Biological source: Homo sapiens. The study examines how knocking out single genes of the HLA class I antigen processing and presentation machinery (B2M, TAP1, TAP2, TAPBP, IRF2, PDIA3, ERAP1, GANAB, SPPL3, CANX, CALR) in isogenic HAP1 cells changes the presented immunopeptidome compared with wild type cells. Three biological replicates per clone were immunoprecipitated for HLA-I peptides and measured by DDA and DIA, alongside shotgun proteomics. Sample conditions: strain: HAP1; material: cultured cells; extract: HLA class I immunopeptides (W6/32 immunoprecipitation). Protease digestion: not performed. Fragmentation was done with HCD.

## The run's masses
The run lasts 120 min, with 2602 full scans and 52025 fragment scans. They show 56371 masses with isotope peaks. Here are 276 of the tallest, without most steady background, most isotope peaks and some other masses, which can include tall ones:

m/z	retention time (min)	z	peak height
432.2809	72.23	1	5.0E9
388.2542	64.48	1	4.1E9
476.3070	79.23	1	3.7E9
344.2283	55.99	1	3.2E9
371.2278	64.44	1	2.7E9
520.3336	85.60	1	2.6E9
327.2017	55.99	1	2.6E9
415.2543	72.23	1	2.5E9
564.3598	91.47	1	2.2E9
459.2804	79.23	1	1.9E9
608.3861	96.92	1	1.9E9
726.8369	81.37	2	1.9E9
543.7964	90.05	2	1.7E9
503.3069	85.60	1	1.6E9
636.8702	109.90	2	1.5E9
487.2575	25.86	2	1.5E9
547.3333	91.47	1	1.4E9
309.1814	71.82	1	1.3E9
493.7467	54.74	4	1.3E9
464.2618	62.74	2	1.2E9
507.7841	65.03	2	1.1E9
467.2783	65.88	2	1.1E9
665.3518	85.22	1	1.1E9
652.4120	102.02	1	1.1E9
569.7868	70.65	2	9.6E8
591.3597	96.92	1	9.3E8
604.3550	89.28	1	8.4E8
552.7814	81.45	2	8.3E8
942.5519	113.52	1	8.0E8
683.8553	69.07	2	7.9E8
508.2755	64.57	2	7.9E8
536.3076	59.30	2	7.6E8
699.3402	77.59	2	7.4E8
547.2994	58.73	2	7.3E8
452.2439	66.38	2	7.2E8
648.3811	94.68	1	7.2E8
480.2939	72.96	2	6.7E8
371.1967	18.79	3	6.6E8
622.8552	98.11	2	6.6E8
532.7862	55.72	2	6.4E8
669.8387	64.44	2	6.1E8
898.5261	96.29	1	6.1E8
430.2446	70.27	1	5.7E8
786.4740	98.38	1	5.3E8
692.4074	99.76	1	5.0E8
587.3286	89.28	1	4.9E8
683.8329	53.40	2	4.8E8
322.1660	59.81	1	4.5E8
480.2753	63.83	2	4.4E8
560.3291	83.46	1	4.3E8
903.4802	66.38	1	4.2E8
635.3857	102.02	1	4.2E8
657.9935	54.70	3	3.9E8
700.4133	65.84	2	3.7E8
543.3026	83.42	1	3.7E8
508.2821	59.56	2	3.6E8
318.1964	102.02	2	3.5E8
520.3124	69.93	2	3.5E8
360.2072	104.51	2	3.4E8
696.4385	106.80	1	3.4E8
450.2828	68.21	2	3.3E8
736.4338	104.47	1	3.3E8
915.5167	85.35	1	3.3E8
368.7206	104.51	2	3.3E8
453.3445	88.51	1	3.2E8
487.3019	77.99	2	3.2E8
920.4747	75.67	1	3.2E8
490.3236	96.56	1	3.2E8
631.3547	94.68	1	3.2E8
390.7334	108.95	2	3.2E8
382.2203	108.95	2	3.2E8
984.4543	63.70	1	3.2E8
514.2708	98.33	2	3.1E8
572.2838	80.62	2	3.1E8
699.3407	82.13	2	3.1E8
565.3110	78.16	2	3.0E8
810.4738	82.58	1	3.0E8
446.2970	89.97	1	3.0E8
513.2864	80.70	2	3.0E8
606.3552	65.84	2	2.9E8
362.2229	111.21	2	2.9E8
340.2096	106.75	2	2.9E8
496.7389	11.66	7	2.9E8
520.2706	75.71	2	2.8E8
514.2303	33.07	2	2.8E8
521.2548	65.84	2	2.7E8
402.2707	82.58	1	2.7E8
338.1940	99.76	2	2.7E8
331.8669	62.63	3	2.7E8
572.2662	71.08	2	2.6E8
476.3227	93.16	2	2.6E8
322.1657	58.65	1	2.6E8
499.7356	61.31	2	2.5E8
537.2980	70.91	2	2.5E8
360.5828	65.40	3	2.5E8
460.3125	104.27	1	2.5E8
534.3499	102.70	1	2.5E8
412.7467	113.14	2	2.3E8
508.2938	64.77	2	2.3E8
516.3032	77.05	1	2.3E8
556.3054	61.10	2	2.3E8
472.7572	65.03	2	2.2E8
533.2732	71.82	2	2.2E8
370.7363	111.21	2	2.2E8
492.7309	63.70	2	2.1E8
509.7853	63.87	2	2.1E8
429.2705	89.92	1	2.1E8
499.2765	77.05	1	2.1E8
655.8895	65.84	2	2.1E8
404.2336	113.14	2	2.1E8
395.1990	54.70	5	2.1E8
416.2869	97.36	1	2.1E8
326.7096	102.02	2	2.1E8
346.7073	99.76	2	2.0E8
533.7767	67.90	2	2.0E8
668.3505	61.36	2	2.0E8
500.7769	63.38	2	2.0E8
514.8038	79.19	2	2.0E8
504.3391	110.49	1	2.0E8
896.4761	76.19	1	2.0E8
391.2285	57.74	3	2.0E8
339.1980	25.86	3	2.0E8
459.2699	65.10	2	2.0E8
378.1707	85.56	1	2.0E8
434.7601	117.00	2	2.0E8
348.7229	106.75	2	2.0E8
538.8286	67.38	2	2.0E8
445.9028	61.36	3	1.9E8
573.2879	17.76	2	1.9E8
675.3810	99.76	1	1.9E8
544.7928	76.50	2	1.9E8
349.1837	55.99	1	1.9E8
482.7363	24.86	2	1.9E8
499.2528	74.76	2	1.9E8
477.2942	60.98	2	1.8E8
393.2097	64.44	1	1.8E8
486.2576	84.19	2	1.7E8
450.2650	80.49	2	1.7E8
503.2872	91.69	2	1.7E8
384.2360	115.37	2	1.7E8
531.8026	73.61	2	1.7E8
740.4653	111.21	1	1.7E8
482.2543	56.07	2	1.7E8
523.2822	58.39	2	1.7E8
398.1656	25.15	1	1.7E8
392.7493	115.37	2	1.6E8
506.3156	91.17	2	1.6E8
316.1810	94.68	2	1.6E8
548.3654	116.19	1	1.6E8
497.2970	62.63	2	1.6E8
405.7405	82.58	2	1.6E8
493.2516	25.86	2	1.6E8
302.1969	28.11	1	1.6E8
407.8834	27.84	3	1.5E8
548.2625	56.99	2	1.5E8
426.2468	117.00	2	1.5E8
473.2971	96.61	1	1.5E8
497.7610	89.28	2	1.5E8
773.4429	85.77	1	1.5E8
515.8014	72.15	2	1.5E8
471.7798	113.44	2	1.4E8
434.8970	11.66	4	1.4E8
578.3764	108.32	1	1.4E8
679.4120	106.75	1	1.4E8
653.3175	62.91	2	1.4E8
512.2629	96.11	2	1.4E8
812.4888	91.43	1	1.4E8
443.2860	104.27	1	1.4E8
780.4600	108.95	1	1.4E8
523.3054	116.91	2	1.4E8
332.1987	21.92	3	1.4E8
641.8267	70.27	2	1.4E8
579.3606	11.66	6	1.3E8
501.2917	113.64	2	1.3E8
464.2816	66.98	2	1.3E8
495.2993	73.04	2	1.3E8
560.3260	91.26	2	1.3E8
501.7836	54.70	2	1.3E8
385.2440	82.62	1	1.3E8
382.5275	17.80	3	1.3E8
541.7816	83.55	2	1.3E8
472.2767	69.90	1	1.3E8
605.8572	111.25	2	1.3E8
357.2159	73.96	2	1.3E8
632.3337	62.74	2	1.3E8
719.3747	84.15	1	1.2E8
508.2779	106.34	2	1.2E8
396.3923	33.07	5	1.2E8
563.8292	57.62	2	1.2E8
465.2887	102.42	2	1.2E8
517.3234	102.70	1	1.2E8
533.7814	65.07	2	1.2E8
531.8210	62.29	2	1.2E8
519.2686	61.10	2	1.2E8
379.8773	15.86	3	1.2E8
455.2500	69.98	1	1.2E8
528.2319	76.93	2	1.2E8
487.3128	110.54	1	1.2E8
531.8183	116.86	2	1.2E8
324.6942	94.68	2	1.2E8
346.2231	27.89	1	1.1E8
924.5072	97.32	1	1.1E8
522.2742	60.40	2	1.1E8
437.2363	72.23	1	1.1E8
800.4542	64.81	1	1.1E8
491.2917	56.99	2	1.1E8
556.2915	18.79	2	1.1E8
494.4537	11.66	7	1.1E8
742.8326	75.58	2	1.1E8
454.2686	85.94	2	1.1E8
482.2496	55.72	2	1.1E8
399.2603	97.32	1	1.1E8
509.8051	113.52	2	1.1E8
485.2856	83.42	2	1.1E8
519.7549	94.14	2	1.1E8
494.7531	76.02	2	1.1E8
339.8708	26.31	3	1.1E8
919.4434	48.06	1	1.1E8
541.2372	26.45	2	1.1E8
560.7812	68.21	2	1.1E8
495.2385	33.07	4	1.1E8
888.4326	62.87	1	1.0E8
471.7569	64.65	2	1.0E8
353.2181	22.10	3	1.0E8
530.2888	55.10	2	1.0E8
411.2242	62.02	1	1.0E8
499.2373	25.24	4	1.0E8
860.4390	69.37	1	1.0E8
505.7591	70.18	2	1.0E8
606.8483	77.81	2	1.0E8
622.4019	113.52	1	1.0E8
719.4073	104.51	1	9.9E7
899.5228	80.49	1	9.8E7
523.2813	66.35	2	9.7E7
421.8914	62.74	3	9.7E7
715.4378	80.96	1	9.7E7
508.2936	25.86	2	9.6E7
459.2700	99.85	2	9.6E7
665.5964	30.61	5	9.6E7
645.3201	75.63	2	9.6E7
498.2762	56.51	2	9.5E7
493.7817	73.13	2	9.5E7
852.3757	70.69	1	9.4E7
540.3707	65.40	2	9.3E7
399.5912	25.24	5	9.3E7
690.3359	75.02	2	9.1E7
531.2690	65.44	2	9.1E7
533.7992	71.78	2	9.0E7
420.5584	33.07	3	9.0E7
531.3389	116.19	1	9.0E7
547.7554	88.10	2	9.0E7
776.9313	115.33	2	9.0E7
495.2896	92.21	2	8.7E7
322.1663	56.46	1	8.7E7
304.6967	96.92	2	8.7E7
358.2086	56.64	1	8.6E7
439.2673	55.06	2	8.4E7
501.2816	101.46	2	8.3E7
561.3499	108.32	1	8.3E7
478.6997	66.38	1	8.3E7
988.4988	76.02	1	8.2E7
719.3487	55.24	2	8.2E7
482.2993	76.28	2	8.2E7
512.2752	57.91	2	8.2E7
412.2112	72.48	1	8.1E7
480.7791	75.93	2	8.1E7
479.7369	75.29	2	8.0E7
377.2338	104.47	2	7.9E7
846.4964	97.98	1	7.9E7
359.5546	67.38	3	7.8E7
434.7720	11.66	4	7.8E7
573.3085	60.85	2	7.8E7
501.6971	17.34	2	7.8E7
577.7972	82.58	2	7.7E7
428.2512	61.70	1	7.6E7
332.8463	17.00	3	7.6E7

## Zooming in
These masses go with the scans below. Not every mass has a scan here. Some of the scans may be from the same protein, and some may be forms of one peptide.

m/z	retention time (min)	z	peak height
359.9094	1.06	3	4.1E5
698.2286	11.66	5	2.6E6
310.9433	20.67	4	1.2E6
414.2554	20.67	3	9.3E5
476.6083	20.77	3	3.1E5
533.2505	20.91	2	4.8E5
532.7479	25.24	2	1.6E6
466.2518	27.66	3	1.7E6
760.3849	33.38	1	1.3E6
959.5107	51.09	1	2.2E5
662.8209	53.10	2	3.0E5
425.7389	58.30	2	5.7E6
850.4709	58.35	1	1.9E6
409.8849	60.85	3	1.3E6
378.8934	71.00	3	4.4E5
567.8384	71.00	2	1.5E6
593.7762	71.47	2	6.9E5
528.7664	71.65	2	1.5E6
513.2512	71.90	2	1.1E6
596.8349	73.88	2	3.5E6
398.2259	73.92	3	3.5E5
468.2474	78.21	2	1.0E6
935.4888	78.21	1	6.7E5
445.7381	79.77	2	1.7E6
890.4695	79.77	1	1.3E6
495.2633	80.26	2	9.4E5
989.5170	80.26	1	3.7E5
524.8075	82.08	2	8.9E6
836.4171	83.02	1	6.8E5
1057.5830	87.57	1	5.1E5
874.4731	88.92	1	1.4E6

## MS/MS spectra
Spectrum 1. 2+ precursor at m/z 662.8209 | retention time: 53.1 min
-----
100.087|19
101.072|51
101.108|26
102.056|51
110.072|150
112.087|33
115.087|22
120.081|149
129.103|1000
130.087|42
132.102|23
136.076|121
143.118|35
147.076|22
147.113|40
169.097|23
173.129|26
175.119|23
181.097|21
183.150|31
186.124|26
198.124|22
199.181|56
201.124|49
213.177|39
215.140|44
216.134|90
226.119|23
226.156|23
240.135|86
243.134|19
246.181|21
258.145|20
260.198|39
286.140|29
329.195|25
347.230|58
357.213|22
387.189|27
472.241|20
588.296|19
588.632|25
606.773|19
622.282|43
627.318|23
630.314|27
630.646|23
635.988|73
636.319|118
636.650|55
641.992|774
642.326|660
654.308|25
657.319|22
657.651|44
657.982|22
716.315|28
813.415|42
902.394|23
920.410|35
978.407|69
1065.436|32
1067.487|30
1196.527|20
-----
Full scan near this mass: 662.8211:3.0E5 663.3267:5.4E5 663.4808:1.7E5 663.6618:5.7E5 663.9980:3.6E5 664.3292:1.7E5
Best hit: KEVDEDFDSKL (0.90)
From: EF-hand domain-containing protein D2 (EFHD2, Q96C19)
Fragment annotation:
132.102 y1+
260.198 y2+
347.230 y3+
1067.487 y9+
1196.527 y10+
258.145 b2+
357.213 b3+
472.241 b4+
716.315 b6+
978.407 b8+
1065.436 b9+
240.135 b2-H2O+
101.108 a1+
654.308 prec-NH3++
102.056 E immonium
120.081 F immonium

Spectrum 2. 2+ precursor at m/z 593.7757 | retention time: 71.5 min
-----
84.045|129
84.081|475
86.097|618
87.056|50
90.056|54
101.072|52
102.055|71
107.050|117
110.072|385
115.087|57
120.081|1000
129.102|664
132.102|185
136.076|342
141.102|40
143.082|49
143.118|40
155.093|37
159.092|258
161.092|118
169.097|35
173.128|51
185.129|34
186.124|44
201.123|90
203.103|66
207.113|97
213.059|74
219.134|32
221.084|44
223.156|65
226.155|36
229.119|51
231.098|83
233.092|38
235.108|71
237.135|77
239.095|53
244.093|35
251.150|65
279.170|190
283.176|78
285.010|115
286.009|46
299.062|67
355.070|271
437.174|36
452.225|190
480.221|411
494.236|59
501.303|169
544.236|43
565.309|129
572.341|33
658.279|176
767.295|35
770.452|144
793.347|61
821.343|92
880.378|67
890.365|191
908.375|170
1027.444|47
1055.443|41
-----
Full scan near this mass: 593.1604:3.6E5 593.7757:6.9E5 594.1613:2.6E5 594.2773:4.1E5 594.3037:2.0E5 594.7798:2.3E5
Best hit: REEENYSFL (0.99)
From: Mediator of RNA polymerase II transcription subunit 9 (MED9, Q9NWA0)
Fragment annotation:
132.102 y1+
279.170 y2+
544.236 b4+
658.279 b5+
821.343 b6+
908.375 b7+
1055.443 b8+
890.365 b7-H2O+
793.347 a6+
880.378 a7+
1027.444 a8+
84.045 E-H2O immonium
86.097 L/I immonium
87.056 N immonium
102.055 E immonium
120.081 F immonium
136.076 Y immonium

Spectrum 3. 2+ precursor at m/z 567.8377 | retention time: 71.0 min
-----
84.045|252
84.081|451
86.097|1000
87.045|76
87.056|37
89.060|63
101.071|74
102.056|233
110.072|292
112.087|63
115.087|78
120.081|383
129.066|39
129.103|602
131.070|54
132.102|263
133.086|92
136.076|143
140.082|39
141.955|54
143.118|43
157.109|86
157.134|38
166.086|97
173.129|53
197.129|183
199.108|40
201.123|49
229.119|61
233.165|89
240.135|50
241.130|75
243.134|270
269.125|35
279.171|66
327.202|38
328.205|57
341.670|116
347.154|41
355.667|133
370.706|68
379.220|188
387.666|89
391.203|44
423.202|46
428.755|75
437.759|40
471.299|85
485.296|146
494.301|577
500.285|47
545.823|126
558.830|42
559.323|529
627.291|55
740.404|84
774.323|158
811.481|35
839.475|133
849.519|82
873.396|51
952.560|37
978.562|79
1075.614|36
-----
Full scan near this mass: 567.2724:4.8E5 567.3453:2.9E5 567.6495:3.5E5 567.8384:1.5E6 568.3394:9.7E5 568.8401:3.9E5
Best hit: RETLTRVLF (0.99)
From: Actin-related protein 10 (ACTR10, Q9NZ32)
Fragment annotation:
166.086 y1+
279.171 y2+
849.519 y7+
978.562 y8+
500.285 b4+
379.220 b6++
428.755 b7++
485.296 b8++
269.125 b2-NH3+
740.404 b6-NH3+
370.706 b6-NH3++
839.475 b7-NH3+
952.560 b8-NH3+
558.830 prec-H2O++
559.323 prec-NH3++
84.045 E-H2O immonium
86.097 L/I immonium
102.056 E immonium
112.087 R-NH3 immonium
120.081 F immonium

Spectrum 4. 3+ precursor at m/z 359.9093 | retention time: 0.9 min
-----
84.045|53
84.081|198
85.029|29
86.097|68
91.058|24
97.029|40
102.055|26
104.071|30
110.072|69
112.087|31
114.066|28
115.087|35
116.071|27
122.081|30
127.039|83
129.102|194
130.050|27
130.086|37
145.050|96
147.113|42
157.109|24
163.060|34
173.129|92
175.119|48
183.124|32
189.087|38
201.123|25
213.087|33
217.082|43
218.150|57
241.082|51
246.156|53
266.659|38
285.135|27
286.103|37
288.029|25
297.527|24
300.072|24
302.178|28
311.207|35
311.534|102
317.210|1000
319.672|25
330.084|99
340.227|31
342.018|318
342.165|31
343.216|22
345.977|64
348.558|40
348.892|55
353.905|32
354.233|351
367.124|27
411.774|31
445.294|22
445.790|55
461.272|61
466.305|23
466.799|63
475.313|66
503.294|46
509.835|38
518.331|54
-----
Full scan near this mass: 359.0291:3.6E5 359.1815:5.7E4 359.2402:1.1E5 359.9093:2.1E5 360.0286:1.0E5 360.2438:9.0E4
Best hit: RVHRLLRK (0.75)
From: Histone H2A type 1-D (H2AC7, P20671) (or a close relative), if the peptide is right
Fragment annotation:
147.113 y1+
411.774 y6++
466.305 b7++
129.102 y1-H2O+
130.086 y1-NH3+
266.659 b4-NH3++
353.905 prec-H2O+++
354.233 prec-NH3+++
84.081 K-NH3 immonium
86.097 L/I immonium
110.072 H immonium
112.087 R-NH3 immonium

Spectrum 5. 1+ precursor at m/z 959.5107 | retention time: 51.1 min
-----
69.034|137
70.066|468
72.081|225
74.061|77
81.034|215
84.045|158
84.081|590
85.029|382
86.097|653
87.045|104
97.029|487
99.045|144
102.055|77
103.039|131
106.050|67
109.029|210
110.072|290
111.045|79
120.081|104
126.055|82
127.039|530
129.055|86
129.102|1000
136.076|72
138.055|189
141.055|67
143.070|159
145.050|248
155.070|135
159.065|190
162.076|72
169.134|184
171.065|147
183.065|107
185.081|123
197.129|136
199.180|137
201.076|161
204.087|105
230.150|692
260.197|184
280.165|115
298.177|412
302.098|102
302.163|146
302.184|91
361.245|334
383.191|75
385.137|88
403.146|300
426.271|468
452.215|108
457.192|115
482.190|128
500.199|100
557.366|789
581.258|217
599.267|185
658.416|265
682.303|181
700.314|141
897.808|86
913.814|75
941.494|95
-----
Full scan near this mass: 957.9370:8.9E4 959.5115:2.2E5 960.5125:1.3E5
Best hit: GEDTPVTKL (0.99)
From: DENN domain-containing protein 5A (DENND5A, Q6IQ26)
Fragment annotation:
260.197 y2+
361.245 y3+
557.366 y5+
658.416 y6+
302.098 b3+
403.146 b4+
500.199 b5+
599.267 b6+
700.314 b7+
385.137 b4-H2O+
482.190 b5-H2O+
581.258 b6-H2O+
682.303 b7-H2O+
941.494 prec-H2O+
280.165 internal TPV-H2O
298.177 internal TPV
426.271 internal PVTK
70.066 P immonium
72.081 V immonium
74.061 T immonium
84.045 E-H2O immonium
84.081 K-NH3 immonium
86.097 L/I immonium
102.055 E immonium

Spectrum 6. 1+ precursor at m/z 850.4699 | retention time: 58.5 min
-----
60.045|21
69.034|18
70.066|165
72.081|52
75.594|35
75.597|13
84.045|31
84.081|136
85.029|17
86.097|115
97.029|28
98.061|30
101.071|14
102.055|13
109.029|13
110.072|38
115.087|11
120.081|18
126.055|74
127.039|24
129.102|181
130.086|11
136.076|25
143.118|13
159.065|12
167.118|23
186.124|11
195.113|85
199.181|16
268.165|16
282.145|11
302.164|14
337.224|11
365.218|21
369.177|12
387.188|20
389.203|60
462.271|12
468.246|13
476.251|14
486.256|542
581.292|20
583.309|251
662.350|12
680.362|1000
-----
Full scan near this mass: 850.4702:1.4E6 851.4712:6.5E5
Best hit: AVPPPPSSV (0.98)
From: Insulin-like growth factor 2 mRNA-binding protein 1 (IGF2BP1, Q9NZI8)
Fragment annotation:
389.203 y4+
486.256 y5+
583.309 y6+
680.362 y7+
268.165 b3+
365.218 b4+
462.271 b5+
468.246 y5-H2O+
662.350 y7-H2O+
143.118 a2+
337.224 a4+
167.118 internal PP-CO
195.113 internal PP
282.145 internal PPS
369.177 internal PPSS
476.251 internal PPPPS
60.045 S immonium
70.066 P immonium
72.081 V immonium

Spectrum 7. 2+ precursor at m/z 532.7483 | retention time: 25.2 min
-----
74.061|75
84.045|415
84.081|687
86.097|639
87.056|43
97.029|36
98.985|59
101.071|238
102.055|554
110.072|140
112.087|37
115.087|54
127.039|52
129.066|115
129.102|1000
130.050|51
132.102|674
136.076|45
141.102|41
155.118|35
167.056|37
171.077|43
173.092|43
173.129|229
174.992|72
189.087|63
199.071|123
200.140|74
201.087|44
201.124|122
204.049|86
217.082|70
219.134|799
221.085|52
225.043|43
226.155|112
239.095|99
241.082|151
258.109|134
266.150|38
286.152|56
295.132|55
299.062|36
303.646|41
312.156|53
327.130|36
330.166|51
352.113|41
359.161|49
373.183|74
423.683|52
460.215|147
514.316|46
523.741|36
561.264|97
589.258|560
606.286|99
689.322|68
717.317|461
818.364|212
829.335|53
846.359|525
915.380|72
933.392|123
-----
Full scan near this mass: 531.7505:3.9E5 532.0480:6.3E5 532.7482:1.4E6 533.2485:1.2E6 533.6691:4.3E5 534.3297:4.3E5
Best hit: RESSEQESL (0.99)
From: Gypsy retrotransposon integrase-like protein 1 (GIN1, Q9NXP7)
Fragment annotation:
132.102 y1+
219.134 y2+
286.152 b2+
373.183 b3+
460.215 b4+
589.258 b5+
295.132 b5++
717.317 b6+
359.161 b6++
846.359 b7+
423.683 b7++
933.392 b8+
201.124 y2-H2O+
330.166 y3-H2O+
829.335 b7-NH3+
915.380 b8-H2O+
561.264 a5+
689.322 a6+
818.364 a7+
523.741 prec-H2O++
189.087 internal ES-CO
199.071 internal ES-H2O
217.082 internal ES
258.109 internal EQ
84.045 E-H2O immonium
86.097 L/I immonium
101.071 Q immonium
102.055 E immonium
112.087 R-NH3 immonium

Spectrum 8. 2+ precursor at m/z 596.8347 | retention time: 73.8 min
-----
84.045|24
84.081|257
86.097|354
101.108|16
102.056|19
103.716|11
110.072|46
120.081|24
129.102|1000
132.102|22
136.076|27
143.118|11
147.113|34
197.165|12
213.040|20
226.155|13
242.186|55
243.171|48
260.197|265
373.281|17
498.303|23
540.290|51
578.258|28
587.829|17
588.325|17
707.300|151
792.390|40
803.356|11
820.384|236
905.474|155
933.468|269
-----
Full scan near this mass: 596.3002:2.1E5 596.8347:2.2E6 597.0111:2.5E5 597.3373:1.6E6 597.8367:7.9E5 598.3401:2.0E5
Best hit: REYEELIKL (0.99)
From: Nexilin (NEXN, Q0ZGT2)
Fragment annotation:
132.102 y1+
260.197 y2+
373.281 y3+
578.258 b4+
707.300 b5+
820.384 b6+
933.468 b7+
242.186 y2-H2O+
243.171 y2-NH3+
803.356 b6-NH3+
792.390 a6+
905.474 a7+
587.829 prec-H2O++
588.325 prec-NH3++
84.045 E-H2O immonium
84.081 K-NH3 immonium
86.097 L/I immonium
101.108 K immonium
102.056 E immonium
136.076 Y immonium

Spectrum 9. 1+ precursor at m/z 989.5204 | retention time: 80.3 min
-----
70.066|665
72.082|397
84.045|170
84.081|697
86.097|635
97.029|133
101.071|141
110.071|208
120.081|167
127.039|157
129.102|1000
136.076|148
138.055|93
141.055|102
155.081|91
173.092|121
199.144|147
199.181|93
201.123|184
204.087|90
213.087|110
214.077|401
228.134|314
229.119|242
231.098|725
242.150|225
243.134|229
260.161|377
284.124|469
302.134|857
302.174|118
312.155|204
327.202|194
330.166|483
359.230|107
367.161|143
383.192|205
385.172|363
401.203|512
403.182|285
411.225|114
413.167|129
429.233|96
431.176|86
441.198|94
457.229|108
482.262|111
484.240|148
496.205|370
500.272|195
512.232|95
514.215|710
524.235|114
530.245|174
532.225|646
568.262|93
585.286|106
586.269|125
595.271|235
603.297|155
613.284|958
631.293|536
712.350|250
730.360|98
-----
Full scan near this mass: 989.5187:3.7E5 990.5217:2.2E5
Best hit: TEATEVVQL (0.99)
From: Fanconi anemia group D2 protein (FANCD2, Q9BXW9)
Fragment annotation:
260.161 y2+
359.230 y3+
231.098 b2+
302.134 b3+
403.182 b4+
532.225 b5+
631.293 b6+
730.360 b7+
242.150 y2-H2O+
385.172 b4-H2O+
514.215 b5-H2O+
613.284 b6-H2O+
712.350 b7-H2O+
603.297 a6+
312.155 internal TEV-H2O
327.202 internal VVQ
330.166 internal TEV
401.203 internal ATEV
429.233 internal TEVV
431.176 internal EATE
72.082 V immonium
84.045 E-H2O immonium
86.097 L/I immonium
101.071 Q immonium

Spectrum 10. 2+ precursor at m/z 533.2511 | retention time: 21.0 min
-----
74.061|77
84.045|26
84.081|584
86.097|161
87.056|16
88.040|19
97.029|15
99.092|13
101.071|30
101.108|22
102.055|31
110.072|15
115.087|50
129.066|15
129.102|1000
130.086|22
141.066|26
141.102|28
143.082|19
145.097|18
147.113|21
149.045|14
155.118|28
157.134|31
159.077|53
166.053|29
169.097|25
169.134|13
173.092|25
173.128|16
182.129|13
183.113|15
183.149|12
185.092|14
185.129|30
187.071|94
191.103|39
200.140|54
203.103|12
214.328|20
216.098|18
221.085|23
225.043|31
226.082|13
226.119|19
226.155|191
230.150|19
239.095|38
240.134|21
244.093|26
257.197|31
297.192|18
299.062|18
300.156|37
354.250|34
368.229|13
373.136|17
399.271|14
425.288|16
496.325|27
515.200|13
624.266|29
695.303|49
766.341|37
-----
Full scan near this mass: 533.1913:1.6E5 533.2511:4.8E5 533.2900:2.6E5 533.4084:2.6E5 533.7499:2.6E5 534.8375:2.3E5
Best hit: GELAANKSEM[Oxidation] (0.90)
From: Melanoma-associated antigen D1 (MAGED1, Q9Y5V3)
Fragment annotation:
166.053 y1+
624.266 y5+
695.303 y6+
766.341 y7+
187.071 b2+
300.156 b3+
159.077 a2+
84.045 E-H2O immonium
84.081 K-NH3 immonium
86.097 L/I immonium
87.056 N immonium
101.108 K immonium
102.055 E immonium

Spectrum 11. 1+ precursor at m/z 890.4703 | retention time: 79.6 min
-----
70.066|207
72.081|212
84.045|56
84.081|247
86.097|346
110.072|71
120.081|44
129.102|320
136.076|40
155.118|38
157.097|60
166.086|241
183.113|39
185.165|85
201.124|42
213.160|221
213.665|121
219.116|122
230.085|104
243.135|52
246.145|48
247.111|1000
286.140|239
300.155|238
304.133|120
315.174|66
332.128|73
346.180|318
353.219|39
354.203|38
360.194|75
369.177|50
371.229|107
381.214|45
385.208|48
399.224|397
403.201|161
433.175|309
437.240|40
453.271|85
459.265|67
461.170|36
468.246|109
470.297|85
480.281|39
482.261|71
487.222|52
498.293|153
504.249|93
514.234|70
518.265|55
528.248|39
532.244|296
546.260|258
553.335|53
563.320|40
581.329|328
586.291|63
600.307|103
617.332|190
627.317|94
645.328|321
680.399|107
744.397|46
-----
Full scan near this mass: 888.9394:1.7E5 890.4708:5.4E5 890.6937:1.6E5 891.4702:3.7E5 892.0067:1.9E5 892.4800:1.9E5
Best hit: VM[Oxidation]VGELVGA (0.99)
From: Nucleolar protein 58 (NOP58, Q9Y2X3)
Fragment annotation:
246.145 y3+
247.111 b2+
346.180 b3+
403.201 b4+
532.244 b5+
645.328 b6+
744.397 b7+
183.113 b2-CH4SO+
468.246 b5-CH4SO+
514.234 b5-H2O+
581.329 b6-CH4SO+
627.317 b6-H2O+
680.399 b7-CH4SO+
219.116 a2+
504.249 a5+
617.332 a6+
286.140 internal VGE
300.155 internal GEL
304.133 internal M[Oxidation]VG
399.224 internal VGEL
433.175 internal M[Oxidation]VGE
72.081 V immonium
84.045 E-H2O immonium
86.097 L/I immonium

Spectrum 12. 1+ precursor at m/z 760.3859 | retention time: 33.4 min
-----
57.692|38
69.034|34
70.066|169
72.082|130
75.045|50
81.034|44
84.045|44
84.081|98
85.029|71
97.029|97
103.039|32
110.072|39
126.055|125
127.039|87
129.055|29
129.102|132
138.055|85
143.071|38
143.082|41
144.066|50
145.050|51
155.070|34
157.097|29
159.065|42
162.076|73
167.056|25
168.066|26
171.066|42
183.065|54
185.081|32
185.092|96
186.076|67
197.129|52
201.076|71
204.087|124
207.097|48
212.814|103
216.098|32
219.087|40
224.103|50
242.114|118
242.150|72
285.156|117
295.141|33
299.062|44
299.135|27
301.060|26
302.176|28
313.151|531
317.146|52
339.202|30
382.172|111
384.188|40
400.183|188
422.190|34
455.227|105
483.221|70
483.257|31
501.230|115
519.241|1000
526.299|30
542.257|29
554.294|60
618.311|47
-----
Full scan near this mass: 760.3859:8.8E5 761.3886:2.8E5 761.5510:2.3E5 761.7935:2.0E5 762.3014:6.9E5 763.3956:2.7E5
Best hit: AAVPSGAST (0.99)
From: Alpha-enolase (ENO1, P06733) (or a close relative)
Fragment annotation:
207.097 y2+
422.190 y5+
519.241 y6+
618.311 y7+
143.082 b2+
242.150 b3+
339.202 b4+
483.257 b6+
554.294 b7+
317.146 y4-H2O+
501.230 y6-H2O+
526.299 a7+
216.098 internal SGA
224.103 internal PSG-H2O
242.114 internal PSG
313.151 internal PSGA
400.183 internal PSGAS
70.066 P immonium
72.082 V immonium

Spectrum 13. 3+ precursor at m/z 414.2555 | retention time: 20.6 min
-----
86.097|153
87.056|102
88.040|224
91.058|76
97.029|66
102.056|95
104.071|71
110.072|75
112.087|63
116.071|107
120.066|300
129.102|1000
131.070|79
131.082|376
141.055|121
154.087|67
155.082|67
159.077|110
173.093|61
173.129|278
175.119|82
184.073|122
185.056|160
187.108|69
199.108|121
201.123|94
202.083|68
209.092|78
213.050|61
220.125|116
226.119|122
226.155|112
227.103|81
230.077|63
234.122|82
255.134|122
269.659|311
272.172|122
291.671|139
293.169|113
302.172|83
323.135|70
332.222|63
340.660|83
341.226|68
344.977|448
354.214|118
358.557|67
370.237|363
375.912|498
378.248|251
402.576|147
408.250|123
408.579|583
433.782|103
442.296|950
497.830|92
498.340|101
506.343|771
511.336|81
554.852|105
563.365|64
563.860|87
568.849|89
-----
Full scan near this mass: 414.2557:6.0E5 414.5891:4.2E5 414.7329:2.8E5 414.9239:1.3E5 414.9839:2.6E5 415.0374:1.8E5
Best hit: DNKKTRIIPR (0.98)
From: Histone H2A type 1-D (H2AC7, P20671) (or a close relative)
Fragment annotation:
175.119 y1+
272.172 y2+
498.340 y4+
378.248 y6++
442.296 y7++
506.343 y8++
563.365 y9++
375.912 y9+++
230.077 b2+
433.782 y7-NH3++
497.830 y8-NH3++
554.852 y9-NH3++
213.050 b2-NH3+
88.040 a1+
202.083 a2+
408.250 prec-H2O+++
408.579 prec-NH3+++
86.097 L/I immonium
87.056 N immonium
112.087 R-NH3 immonium

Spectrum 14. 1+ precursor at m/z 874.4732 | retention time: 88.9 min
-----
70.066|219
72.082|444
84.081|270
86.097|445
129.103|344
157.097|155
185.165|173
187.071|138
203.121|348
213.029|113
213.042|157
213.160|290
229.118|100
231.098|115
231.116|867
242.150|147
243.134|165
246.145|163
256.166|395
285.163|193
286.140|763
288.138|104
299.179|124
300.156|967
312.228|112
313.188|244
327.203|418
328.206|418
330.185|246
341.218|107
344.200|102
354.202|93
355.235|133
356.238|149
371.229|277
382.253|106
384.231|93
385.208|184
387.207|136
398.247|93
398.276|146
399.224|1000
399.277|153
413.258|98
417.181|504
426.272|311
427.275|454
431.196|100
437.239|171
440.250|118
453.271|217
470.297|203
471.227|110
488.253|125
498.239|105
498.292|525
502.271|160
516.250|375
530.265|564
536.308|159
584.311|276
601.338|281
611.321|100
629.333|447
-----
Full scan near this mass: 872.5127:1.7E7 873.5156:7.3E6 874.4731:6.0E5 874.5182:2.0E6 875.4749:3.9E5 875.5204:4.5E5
Relative to scan 11, this peptide measures about 16.00 Da lighter. The peaks in common include that scan's y3+. Moved by the same mass: scan 11's b2+ to 231.116, b3+ to 330.185, b4+ to 387.207, b5+ to 516.250, b6+ to 629.333.
Best hit: VMVGELVGA (0.95)
From: Nucleolar protein 58 (NOP58, Q9Y2X3)
Fragment annotation:
246.145 y3+
231.116 b2+
330.185 b3+
387.207 b4+
516.250 b5+
629.333 b6+
341.218 y4-H2O+
498.239 b5-H2O+
611.321 b6-H2O+
203.121 a2+
488.253 a5+
601.338 a6+
286.140 internal VGE
288.138 internal MVG
300.156 internal GEL
399.224 internal VGEL
417.181 internal MVGE
72.082 V immonium
86.097 L/I immonium

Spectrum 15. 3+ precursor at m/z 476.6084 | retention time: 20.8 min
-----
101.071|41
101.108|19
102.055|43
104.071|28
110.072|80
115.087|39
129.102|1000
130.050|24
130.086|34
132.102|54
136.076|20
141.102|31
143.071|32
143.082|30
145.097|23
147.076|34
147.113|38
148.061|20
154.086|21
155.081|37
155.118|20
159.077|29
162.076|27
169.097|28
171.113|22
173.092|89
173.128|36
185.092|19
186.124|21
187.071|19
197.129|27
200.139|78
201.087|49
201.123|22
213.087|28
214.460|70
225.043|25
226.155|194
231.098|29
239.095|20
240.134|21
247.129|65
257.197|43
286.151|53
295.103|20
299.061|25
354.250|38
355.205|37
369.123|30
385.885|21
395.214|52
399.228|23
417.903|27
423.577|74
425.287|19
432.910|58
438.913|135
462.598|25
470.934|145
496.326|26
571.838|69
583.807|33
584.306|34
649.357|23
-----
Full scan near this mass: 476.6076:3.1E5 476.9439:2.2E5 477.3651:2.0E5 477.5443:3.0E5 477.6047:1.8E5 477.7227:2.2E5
Best hit: no confident match

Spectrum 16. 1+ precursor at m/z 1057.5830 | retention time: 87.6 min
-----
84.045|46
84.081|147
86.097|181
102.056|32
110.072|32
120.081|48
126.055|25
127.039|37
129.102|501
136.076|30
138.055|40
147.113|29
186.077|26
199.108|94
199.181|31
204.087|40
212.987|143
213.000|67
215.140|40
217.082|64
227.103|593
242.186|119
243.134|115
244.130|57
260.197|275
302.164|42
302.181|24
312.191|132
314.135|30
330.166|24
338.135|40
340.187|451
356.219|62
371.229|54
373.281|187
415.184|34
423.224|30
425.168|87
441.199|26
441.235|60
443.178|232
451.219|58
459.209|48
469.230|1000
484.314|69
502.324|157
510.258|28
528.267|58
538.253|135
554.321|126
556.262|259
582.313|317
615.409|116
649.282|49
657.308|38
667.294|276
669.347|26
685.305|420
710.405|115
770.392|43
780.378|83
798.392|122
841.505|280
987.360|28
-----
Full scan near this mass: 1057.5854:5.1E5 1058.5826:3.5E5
Best hit: SEPEIEIKL (0.99)
From: DNA (cytosine-5)-methyltransferase 1 (DNMT1, P26358)
Fragment annotation:
260.197 y2+
373.281 y3+
502.324 y4+
615.409 y5+
841.505 y7+
217.082 b2+
314.135 b3+
443.178 b4+
556.262 b5+
685.305 b6+
798.392 b7+
242.186 y2-H2O+
484.314 y4-H2O+
425.168 b4-H2O+
538.253 b5-H2O+
667.294 b6-H2O+
780.378 b7-H2O+
415.184 a4+
528.267 a5+
657.308 a6+
770.392 a7+
340.187 internal PEI
356.219 internal IEI
371.229 internal EIK
469.230 internal EPEI
582.313 internal PEIEI
710.405 internal PEIEIK
84.045 E-H2O immonium
84.081 K-NH3 immonium
86.097 L/I immonium
102.056 E immonium

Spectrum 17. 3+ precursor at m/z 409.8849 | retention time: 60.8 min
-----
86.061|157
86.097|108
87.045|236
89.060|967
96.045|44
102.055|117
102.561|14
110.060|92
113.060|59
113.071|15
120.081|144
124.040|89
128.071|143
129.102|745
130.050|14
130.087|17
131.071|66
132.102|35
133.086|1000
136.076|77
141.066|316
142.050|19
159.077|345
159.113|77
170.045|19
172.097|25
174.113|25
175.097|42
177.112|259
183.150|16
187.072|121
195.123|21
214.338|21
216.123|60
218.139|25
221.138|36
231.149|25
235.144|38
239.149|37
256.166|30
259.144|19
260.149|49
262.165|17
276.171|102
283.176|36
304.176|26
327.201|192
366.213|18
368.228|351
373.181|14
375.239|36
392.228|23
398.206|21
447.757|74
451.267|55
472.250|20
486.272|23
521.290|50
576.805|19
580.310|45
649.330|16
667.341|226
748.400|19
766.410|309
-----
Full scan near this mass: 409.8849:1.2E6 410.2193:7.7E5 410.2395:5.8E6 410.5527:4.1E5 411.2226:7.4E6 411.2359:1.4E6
Best hit: GEFKVSERYL (0.99)
From: Branched-chain-amino-acid aminotransferase, cytosolic (BCAT1, P54687)
Fragment annotation:
132.102 y1+
451.267 y3+
580.310 y4+
667.341 y5+
766.410 y6+
447.757 y7++
521.290 y8++
187.072 b2+
649.330 y5-H2O+
748.400 y6-H2O+
576.805 y9-H2O++
159.077 a2+
373.181 internal SER
375.239 internal FKV
472.250 internal VSER
86.097 L/I immonium
102.055 E immonium
120.081 F immonium
136.076 Y immonium

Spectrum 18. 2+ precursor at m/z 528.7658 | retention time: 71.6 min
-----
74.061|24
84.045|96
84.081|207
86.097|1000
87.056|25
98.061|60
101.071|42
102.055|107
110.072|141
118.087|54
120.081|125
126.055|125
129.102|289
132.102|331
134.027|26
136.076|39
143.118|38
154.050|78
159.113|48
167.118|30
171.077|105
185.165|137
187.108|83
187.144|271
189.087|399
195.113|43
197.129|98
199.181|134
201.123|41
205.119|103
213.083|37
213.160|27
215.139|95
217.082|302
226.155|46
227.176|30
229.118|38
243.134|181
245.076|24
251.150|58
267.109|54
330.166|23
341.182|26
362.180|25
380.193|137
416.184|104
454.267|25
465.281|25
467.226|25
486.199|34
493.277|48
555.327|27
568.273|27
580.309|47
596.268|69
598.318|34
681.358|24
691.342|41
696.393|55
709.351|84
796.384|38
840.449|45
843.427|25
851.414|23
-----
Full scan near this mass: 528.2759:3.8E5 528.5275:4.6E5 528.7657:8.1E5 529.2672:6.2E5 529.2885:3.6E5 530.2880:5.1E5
Best hit: LEHLSEETV (0.45); alternatively SELEHLSEL (0.45)
Fragment annotation (best match):
118.087 y1+
243.134 b2+
380.193 b3+
493.277 b4+
580.309 b5+
709.351 b6+
201.123 y2-H2O+
330.166 y3-H2O+
796.384 y7-H2O+
362.180 b3-H2O+
691.342 b6-H2O+
215.139 a2+
465.281 a4+
681.358 a6+
467.226 internal EHLS
74.061 T immonium
84.045 E-H2O immonium
86.097 L/I immonium
102.055 E immonium
110.072 H immonium

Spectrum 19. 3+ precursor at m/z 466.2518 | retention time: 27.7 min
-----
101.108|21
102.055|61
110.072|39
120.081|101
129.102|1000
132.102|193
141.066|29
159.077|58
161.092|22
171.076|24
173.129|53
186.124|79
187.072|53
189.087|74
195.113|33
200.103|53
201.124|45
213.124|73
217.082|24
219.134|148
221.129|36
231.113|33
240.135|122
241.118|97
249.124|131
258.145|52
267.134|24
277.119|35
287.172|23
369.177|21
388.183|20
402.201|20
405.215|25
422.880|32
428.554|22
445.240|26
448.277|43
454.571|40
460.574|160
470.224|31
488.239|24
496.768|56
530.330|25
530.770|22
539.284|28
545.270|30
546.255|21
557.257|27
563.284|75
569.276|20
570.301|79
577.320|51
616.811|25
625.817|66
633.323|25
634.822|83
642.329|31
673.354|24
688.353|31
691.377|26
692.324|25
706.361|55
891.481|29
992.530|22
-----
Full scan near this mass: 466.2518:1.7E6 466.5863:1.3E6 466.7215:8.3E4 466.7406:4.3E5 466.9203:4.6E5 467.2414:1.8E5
Best hit: KEFTGKEEKTSL (0.99)
From: Fanconi anemia group D2 protein (FANCD2, Q9BXW9)
Fragment annotation:
132.102 y1+
219.134 y2+
448.277 y4+
577.320 y5+
706.361 y6+
891.481 y8+
992.530 y9+
496.768 y9++
570.301 y10++
634.822 y11++
258.145 b2+
405.215 b3+
563.284 b5+
691.377 b6+
539.284 b9++
633.323 b11++
201.124 y2-H2O+
688.353 y6-H2O+
625.817 y11-H2O++
240.135 b2-H2O+
241.118 b2-NH3+
388.183 b3-NH3+
545.270 b5-H2O+
546.255 b5-NH3+
402.201 b7-NH3++
530.770 b9-NH3++
101.108 a1+
460.574 prec-NH3+++
141.066 internal TG-H2O
159.077 internal TG
161.092 internal TS-CO
171.076 internal TS-H2O
186.124 internal GK
189.087 internal TS
221.129 internal FT-CO
231.113 internal FT-H2O
249.124 internal FT
277.119 internal EF
287.172 internal TGK
488.239 internal EEKT
102.055 E immonium
120.081 F immonium

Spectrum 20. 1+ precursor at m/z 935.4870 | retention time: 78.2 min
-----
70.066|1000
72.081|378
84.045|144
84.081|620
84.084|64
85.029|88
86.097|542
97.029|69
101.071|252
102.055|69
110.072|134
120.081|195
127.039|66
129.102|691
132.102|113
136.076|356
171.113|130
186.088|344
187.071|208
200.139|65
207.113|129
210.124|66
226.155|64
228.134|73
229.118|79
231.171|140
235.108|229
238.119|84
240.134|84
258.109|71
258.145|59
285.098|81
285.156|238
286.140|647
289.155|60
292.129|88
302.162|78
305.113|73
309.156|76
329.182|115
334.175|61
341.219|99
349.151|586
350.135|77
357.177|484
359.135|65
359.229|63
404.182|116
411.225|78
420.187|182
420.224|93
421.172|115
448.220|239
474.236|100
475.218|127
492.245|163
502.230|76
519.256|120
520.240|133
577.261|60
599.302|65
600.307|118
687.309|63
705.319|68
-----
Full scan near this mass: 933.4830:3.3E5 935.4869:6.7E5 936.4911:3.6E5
Best hit: GEVAYGQVL (0.99)
From: Protein YIPF4 (YIPF4, Q9BSR8)
Fragment annotation:
132.102 y1+
231.171 y2+
359.229 y3+
187.071 b2+
286.140 b3+
357.177 b4+
520.240 b5+
577.261 b6+
705.319 b7+
341.219 y3-H2O+
502.230 b5-H2O+
687.309 b7-H2O+
258.145 a3+
329.182 a4+
492.245 a5+
285.156 internal GQV
292.129 internal AYG
334.175 internal VAY
349.151 internal YGQ
420.187 internal AYGQ
448.220 internal YGQV
72.081 V immonium
84.045 E-H2O immonium
86.097 L/I immonium
101.071 Q immonium
102.055 E immonium
136.076 Y immonium

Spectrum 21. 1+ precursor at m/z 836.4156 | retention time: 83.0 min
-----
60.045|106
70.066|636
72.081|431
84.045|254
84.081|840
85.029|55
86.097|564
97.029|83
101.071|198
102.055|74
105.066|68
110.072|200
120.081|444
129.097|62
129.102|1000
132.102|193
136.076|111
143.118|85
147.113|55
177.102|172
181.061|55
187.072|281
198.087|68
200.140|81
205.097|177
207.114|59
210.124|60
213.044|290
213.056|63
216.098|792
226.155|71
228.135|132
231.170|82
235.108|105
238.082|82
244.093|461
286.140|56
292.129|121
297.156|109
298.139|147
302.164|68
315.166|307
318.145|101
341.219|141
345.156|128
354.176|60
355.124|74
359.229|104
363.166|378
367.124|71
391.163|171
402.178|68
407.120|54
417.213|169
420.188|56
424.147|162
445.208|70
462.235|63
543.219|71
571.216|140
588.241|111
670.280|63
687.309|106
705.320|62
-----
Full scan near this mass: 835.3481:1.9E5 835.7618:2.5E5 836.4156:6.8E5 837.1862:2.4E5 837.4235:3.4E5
Best hit: GEGFSQVL (0.99)
From: Kinetochore-associated protein NSL1 homolog (NSL1, Q96IY1)
Fragment annotation:
132.102 y1+
231.170 y2+
359.229 y3+
187.072 b2+
244.093 b3+
391.163 b4+
705.320 b7+
341.219 y3-H2O+
588.241 b6-H2O+
687.309 b7-H2O+
216.098 a3+
363.166 a4+
292.129 internal GFS
297.156 internal SQV-H2O
315.166 internal SQV
420.188 internal GFSQ
462.235 internal FSQV
60.045 S immonium
72.081 V immonium
84.045 E-H2O immonium
86.097 L/I immonium
101.071 Q immonium
102.055 E immonium
120.081 F immonium

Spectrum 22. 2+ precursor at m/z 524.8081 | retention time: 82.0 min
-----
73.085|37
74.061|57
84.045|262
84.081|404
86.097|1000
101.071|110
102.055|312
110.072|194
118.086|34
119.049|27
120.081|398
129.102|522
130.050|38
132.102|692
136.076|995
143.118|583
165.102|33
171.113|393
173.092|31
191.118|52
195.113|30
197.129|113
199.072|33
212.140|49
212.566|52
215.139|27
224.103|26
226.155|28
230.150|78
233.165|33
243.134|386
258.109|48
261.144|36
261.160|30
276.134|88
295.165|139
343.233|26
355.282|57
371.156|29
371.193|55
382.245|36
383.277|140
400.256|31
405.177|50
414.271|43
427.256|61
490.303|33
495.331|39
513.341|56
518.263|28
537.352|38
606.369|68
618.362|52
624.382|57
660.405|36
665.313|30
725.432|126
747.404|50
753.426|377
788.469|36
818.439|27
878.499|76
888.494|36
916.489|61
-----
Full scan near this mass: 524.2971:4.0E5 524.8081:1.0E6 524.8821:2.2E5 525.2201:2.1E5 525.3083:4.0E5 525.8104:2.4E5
Best hit: VATKIFQEL (0.99)
From: Eukaryotic translation initiation factor 2-alpha kinase 1 (EIF2AK1, Q9BQI3)
Fragment annotation:
132.102 y1+
261.144 y2+
878.499 y7+
171.113 b2+
400.256 b4+
513.341 b5+
660.405 b6+
788.469 b7+
243.134 y2-H2O+
371.193 y3-H2O+
518.263 y4-H2O+
382.245 b4-H2O+
495.331 b5-H2O+
143.118 a2+
173.092 internal AT
212.140 internal TK-H2O
230.150 internal TK
233.165 internal IF-CO
258.109 internal QE
261.160 internal IF
276.134 internal FQ
343.233 internal TKI
405.177 internal FQE
414.271 internal ATKI
490.303 internal TKIF
74.061 T immonium
84.045 E-H2O immonium
84.081 K-NH3 immonium
86.097 L/I immonium
101.071 Q immonium
102.055 E immonium
120.081 F immonium

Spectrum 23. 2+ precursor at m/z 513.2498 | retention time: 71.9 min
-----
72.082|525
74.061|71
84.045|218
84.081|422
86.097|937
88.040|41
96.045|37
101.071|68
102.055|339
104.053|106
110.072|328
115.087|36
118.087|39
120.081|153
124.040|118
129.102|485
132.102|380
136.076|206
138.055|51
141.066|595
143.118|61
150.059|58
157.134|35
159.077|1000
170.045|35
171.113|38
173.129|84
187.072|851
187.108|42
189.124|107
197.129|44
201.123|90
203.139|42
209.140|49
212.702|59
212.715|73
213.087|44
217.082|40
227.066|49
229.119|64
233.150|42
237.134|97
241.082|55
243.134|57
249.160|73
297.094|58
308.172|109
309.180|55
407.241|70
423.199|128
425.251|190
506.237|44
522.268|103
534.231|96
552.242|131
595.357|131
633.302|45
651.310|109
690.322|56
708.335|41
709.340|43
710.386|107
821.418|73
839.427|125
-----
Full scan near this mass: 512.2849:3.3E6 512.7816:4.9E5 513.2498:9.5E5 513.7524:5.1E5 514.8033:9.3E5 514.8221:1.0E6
Best hit: GEEDGLHVGL (0.99)
From: Zinc finger protein 536 (ZNF536, O15090)
Fragment annotation:
132.102 y1+
189.124 y2+
425.251 y4+
595.357 y6+
710.386 y7+
839.427 y8+
187.072 b2+
171.113 y2-H2O+
407.241 y4-H2O+
821.418 y8-H2O+
159.077 a2+
209.140 internal HV-CO
237.134 internal HV
308.172 internal GLH
423.199 internal DGLH
72.082 V immonium
84.045 E-H2O immonium
86.097 L/I immonium
88.040 D immonium
102.055 E immonium
110.072 H immonium

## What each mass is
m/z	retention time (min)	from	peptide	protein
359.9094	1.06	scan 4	RVHRLLRK (uncertain)	H2AC7 (or a close relative), if the peptide is right
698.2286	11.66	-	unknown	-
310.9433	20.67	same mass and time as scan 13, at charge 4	DNKKTRIIPR	H2AC7 (or a close relative)
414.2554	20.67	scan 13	DNKKTRIIPR	H2AC7 (or a close relative)
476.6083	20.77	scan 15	unknown	-
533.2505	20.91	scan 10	GELAANKSEM[Oxidation]	MAGED1
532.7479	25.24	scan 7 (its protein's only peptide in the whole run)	RESSEQESL	GIN1 (rests on one peptide)
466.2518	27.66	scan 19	KEFTGKEEKTSL	FANCD2
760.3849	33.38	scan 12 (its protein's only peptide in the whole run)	AAVPSGAST	ENO1 (or a close relative) (rests on one peptide)
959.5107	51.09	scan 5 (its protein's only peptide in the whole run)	GEDTPVTKL	DENND5A (rests on one peptide)
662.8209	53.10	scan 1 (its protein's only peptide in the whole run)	KEVDEDFDSKL	EFHD2 (rests on one peptide)
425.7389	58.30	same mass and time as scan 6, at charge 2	AVPPPPSSV	IGF2BP1
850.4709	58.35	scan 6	AVPPPPSSV	IGF2BP1
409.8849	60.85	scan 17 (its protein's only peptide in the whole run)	GEFKVSERYL	BCAT1 (rests on one peptide)
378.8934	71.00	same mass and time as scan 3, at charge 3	RETLTRVLF	ACTR10
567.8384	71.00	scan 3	RETLTRVLF	ACTR10
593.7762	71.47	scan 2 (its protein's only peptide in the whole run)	REEENYSFL	MED9 (rests on one peptide)
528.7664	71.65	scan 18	LEHLSEETV (only a guess)	-
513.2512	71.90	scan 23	GEEDGLHVGL	ZNF536
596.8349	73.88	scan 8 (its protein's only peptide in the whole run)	REYEELIKL	NEXN (rests on one peptide)
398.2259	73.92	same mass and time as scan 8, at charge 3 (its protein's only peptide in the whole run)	REYEELIKL	NEXN (rests on one peptide)
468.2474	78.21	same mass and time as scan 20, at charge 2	GEVAYGQVL	YIPF4
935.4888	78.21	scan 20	GEVAYGQVL	YIPF4
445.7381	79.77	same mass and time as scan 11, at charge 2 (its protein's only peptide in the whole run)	VM[Oxidation]VGELVGA	NOP58 (rests on one peptide)
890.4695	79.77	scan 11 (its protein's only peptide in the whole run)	VM[Oxidation]VGELVGA	NOP58 (rests on one peptide)
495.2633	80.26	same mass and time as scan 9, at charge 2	TEATEVVQL	FANCD2
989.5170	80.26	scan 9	TEATEVVQL	FANCD2
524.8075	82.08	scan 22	VATKIFQEL	EIF2AK1
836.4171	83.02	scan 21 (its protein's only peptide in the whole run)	GEGFSQVL	NSL1 (rests on one peptide)
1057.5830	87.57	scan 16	SEPEIEIKL	DNMT1
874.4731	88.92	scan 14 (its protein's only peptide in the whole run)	VMVGELVGA	NOP58 (rests on one peptide)

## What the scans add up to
- Scans 9 and 19: 2 peptides of Fanconi anemia group D2 protein (FANCD2, Q9BXW9). These scans cover residues 905-916 and 952-960 of its 1451 residues.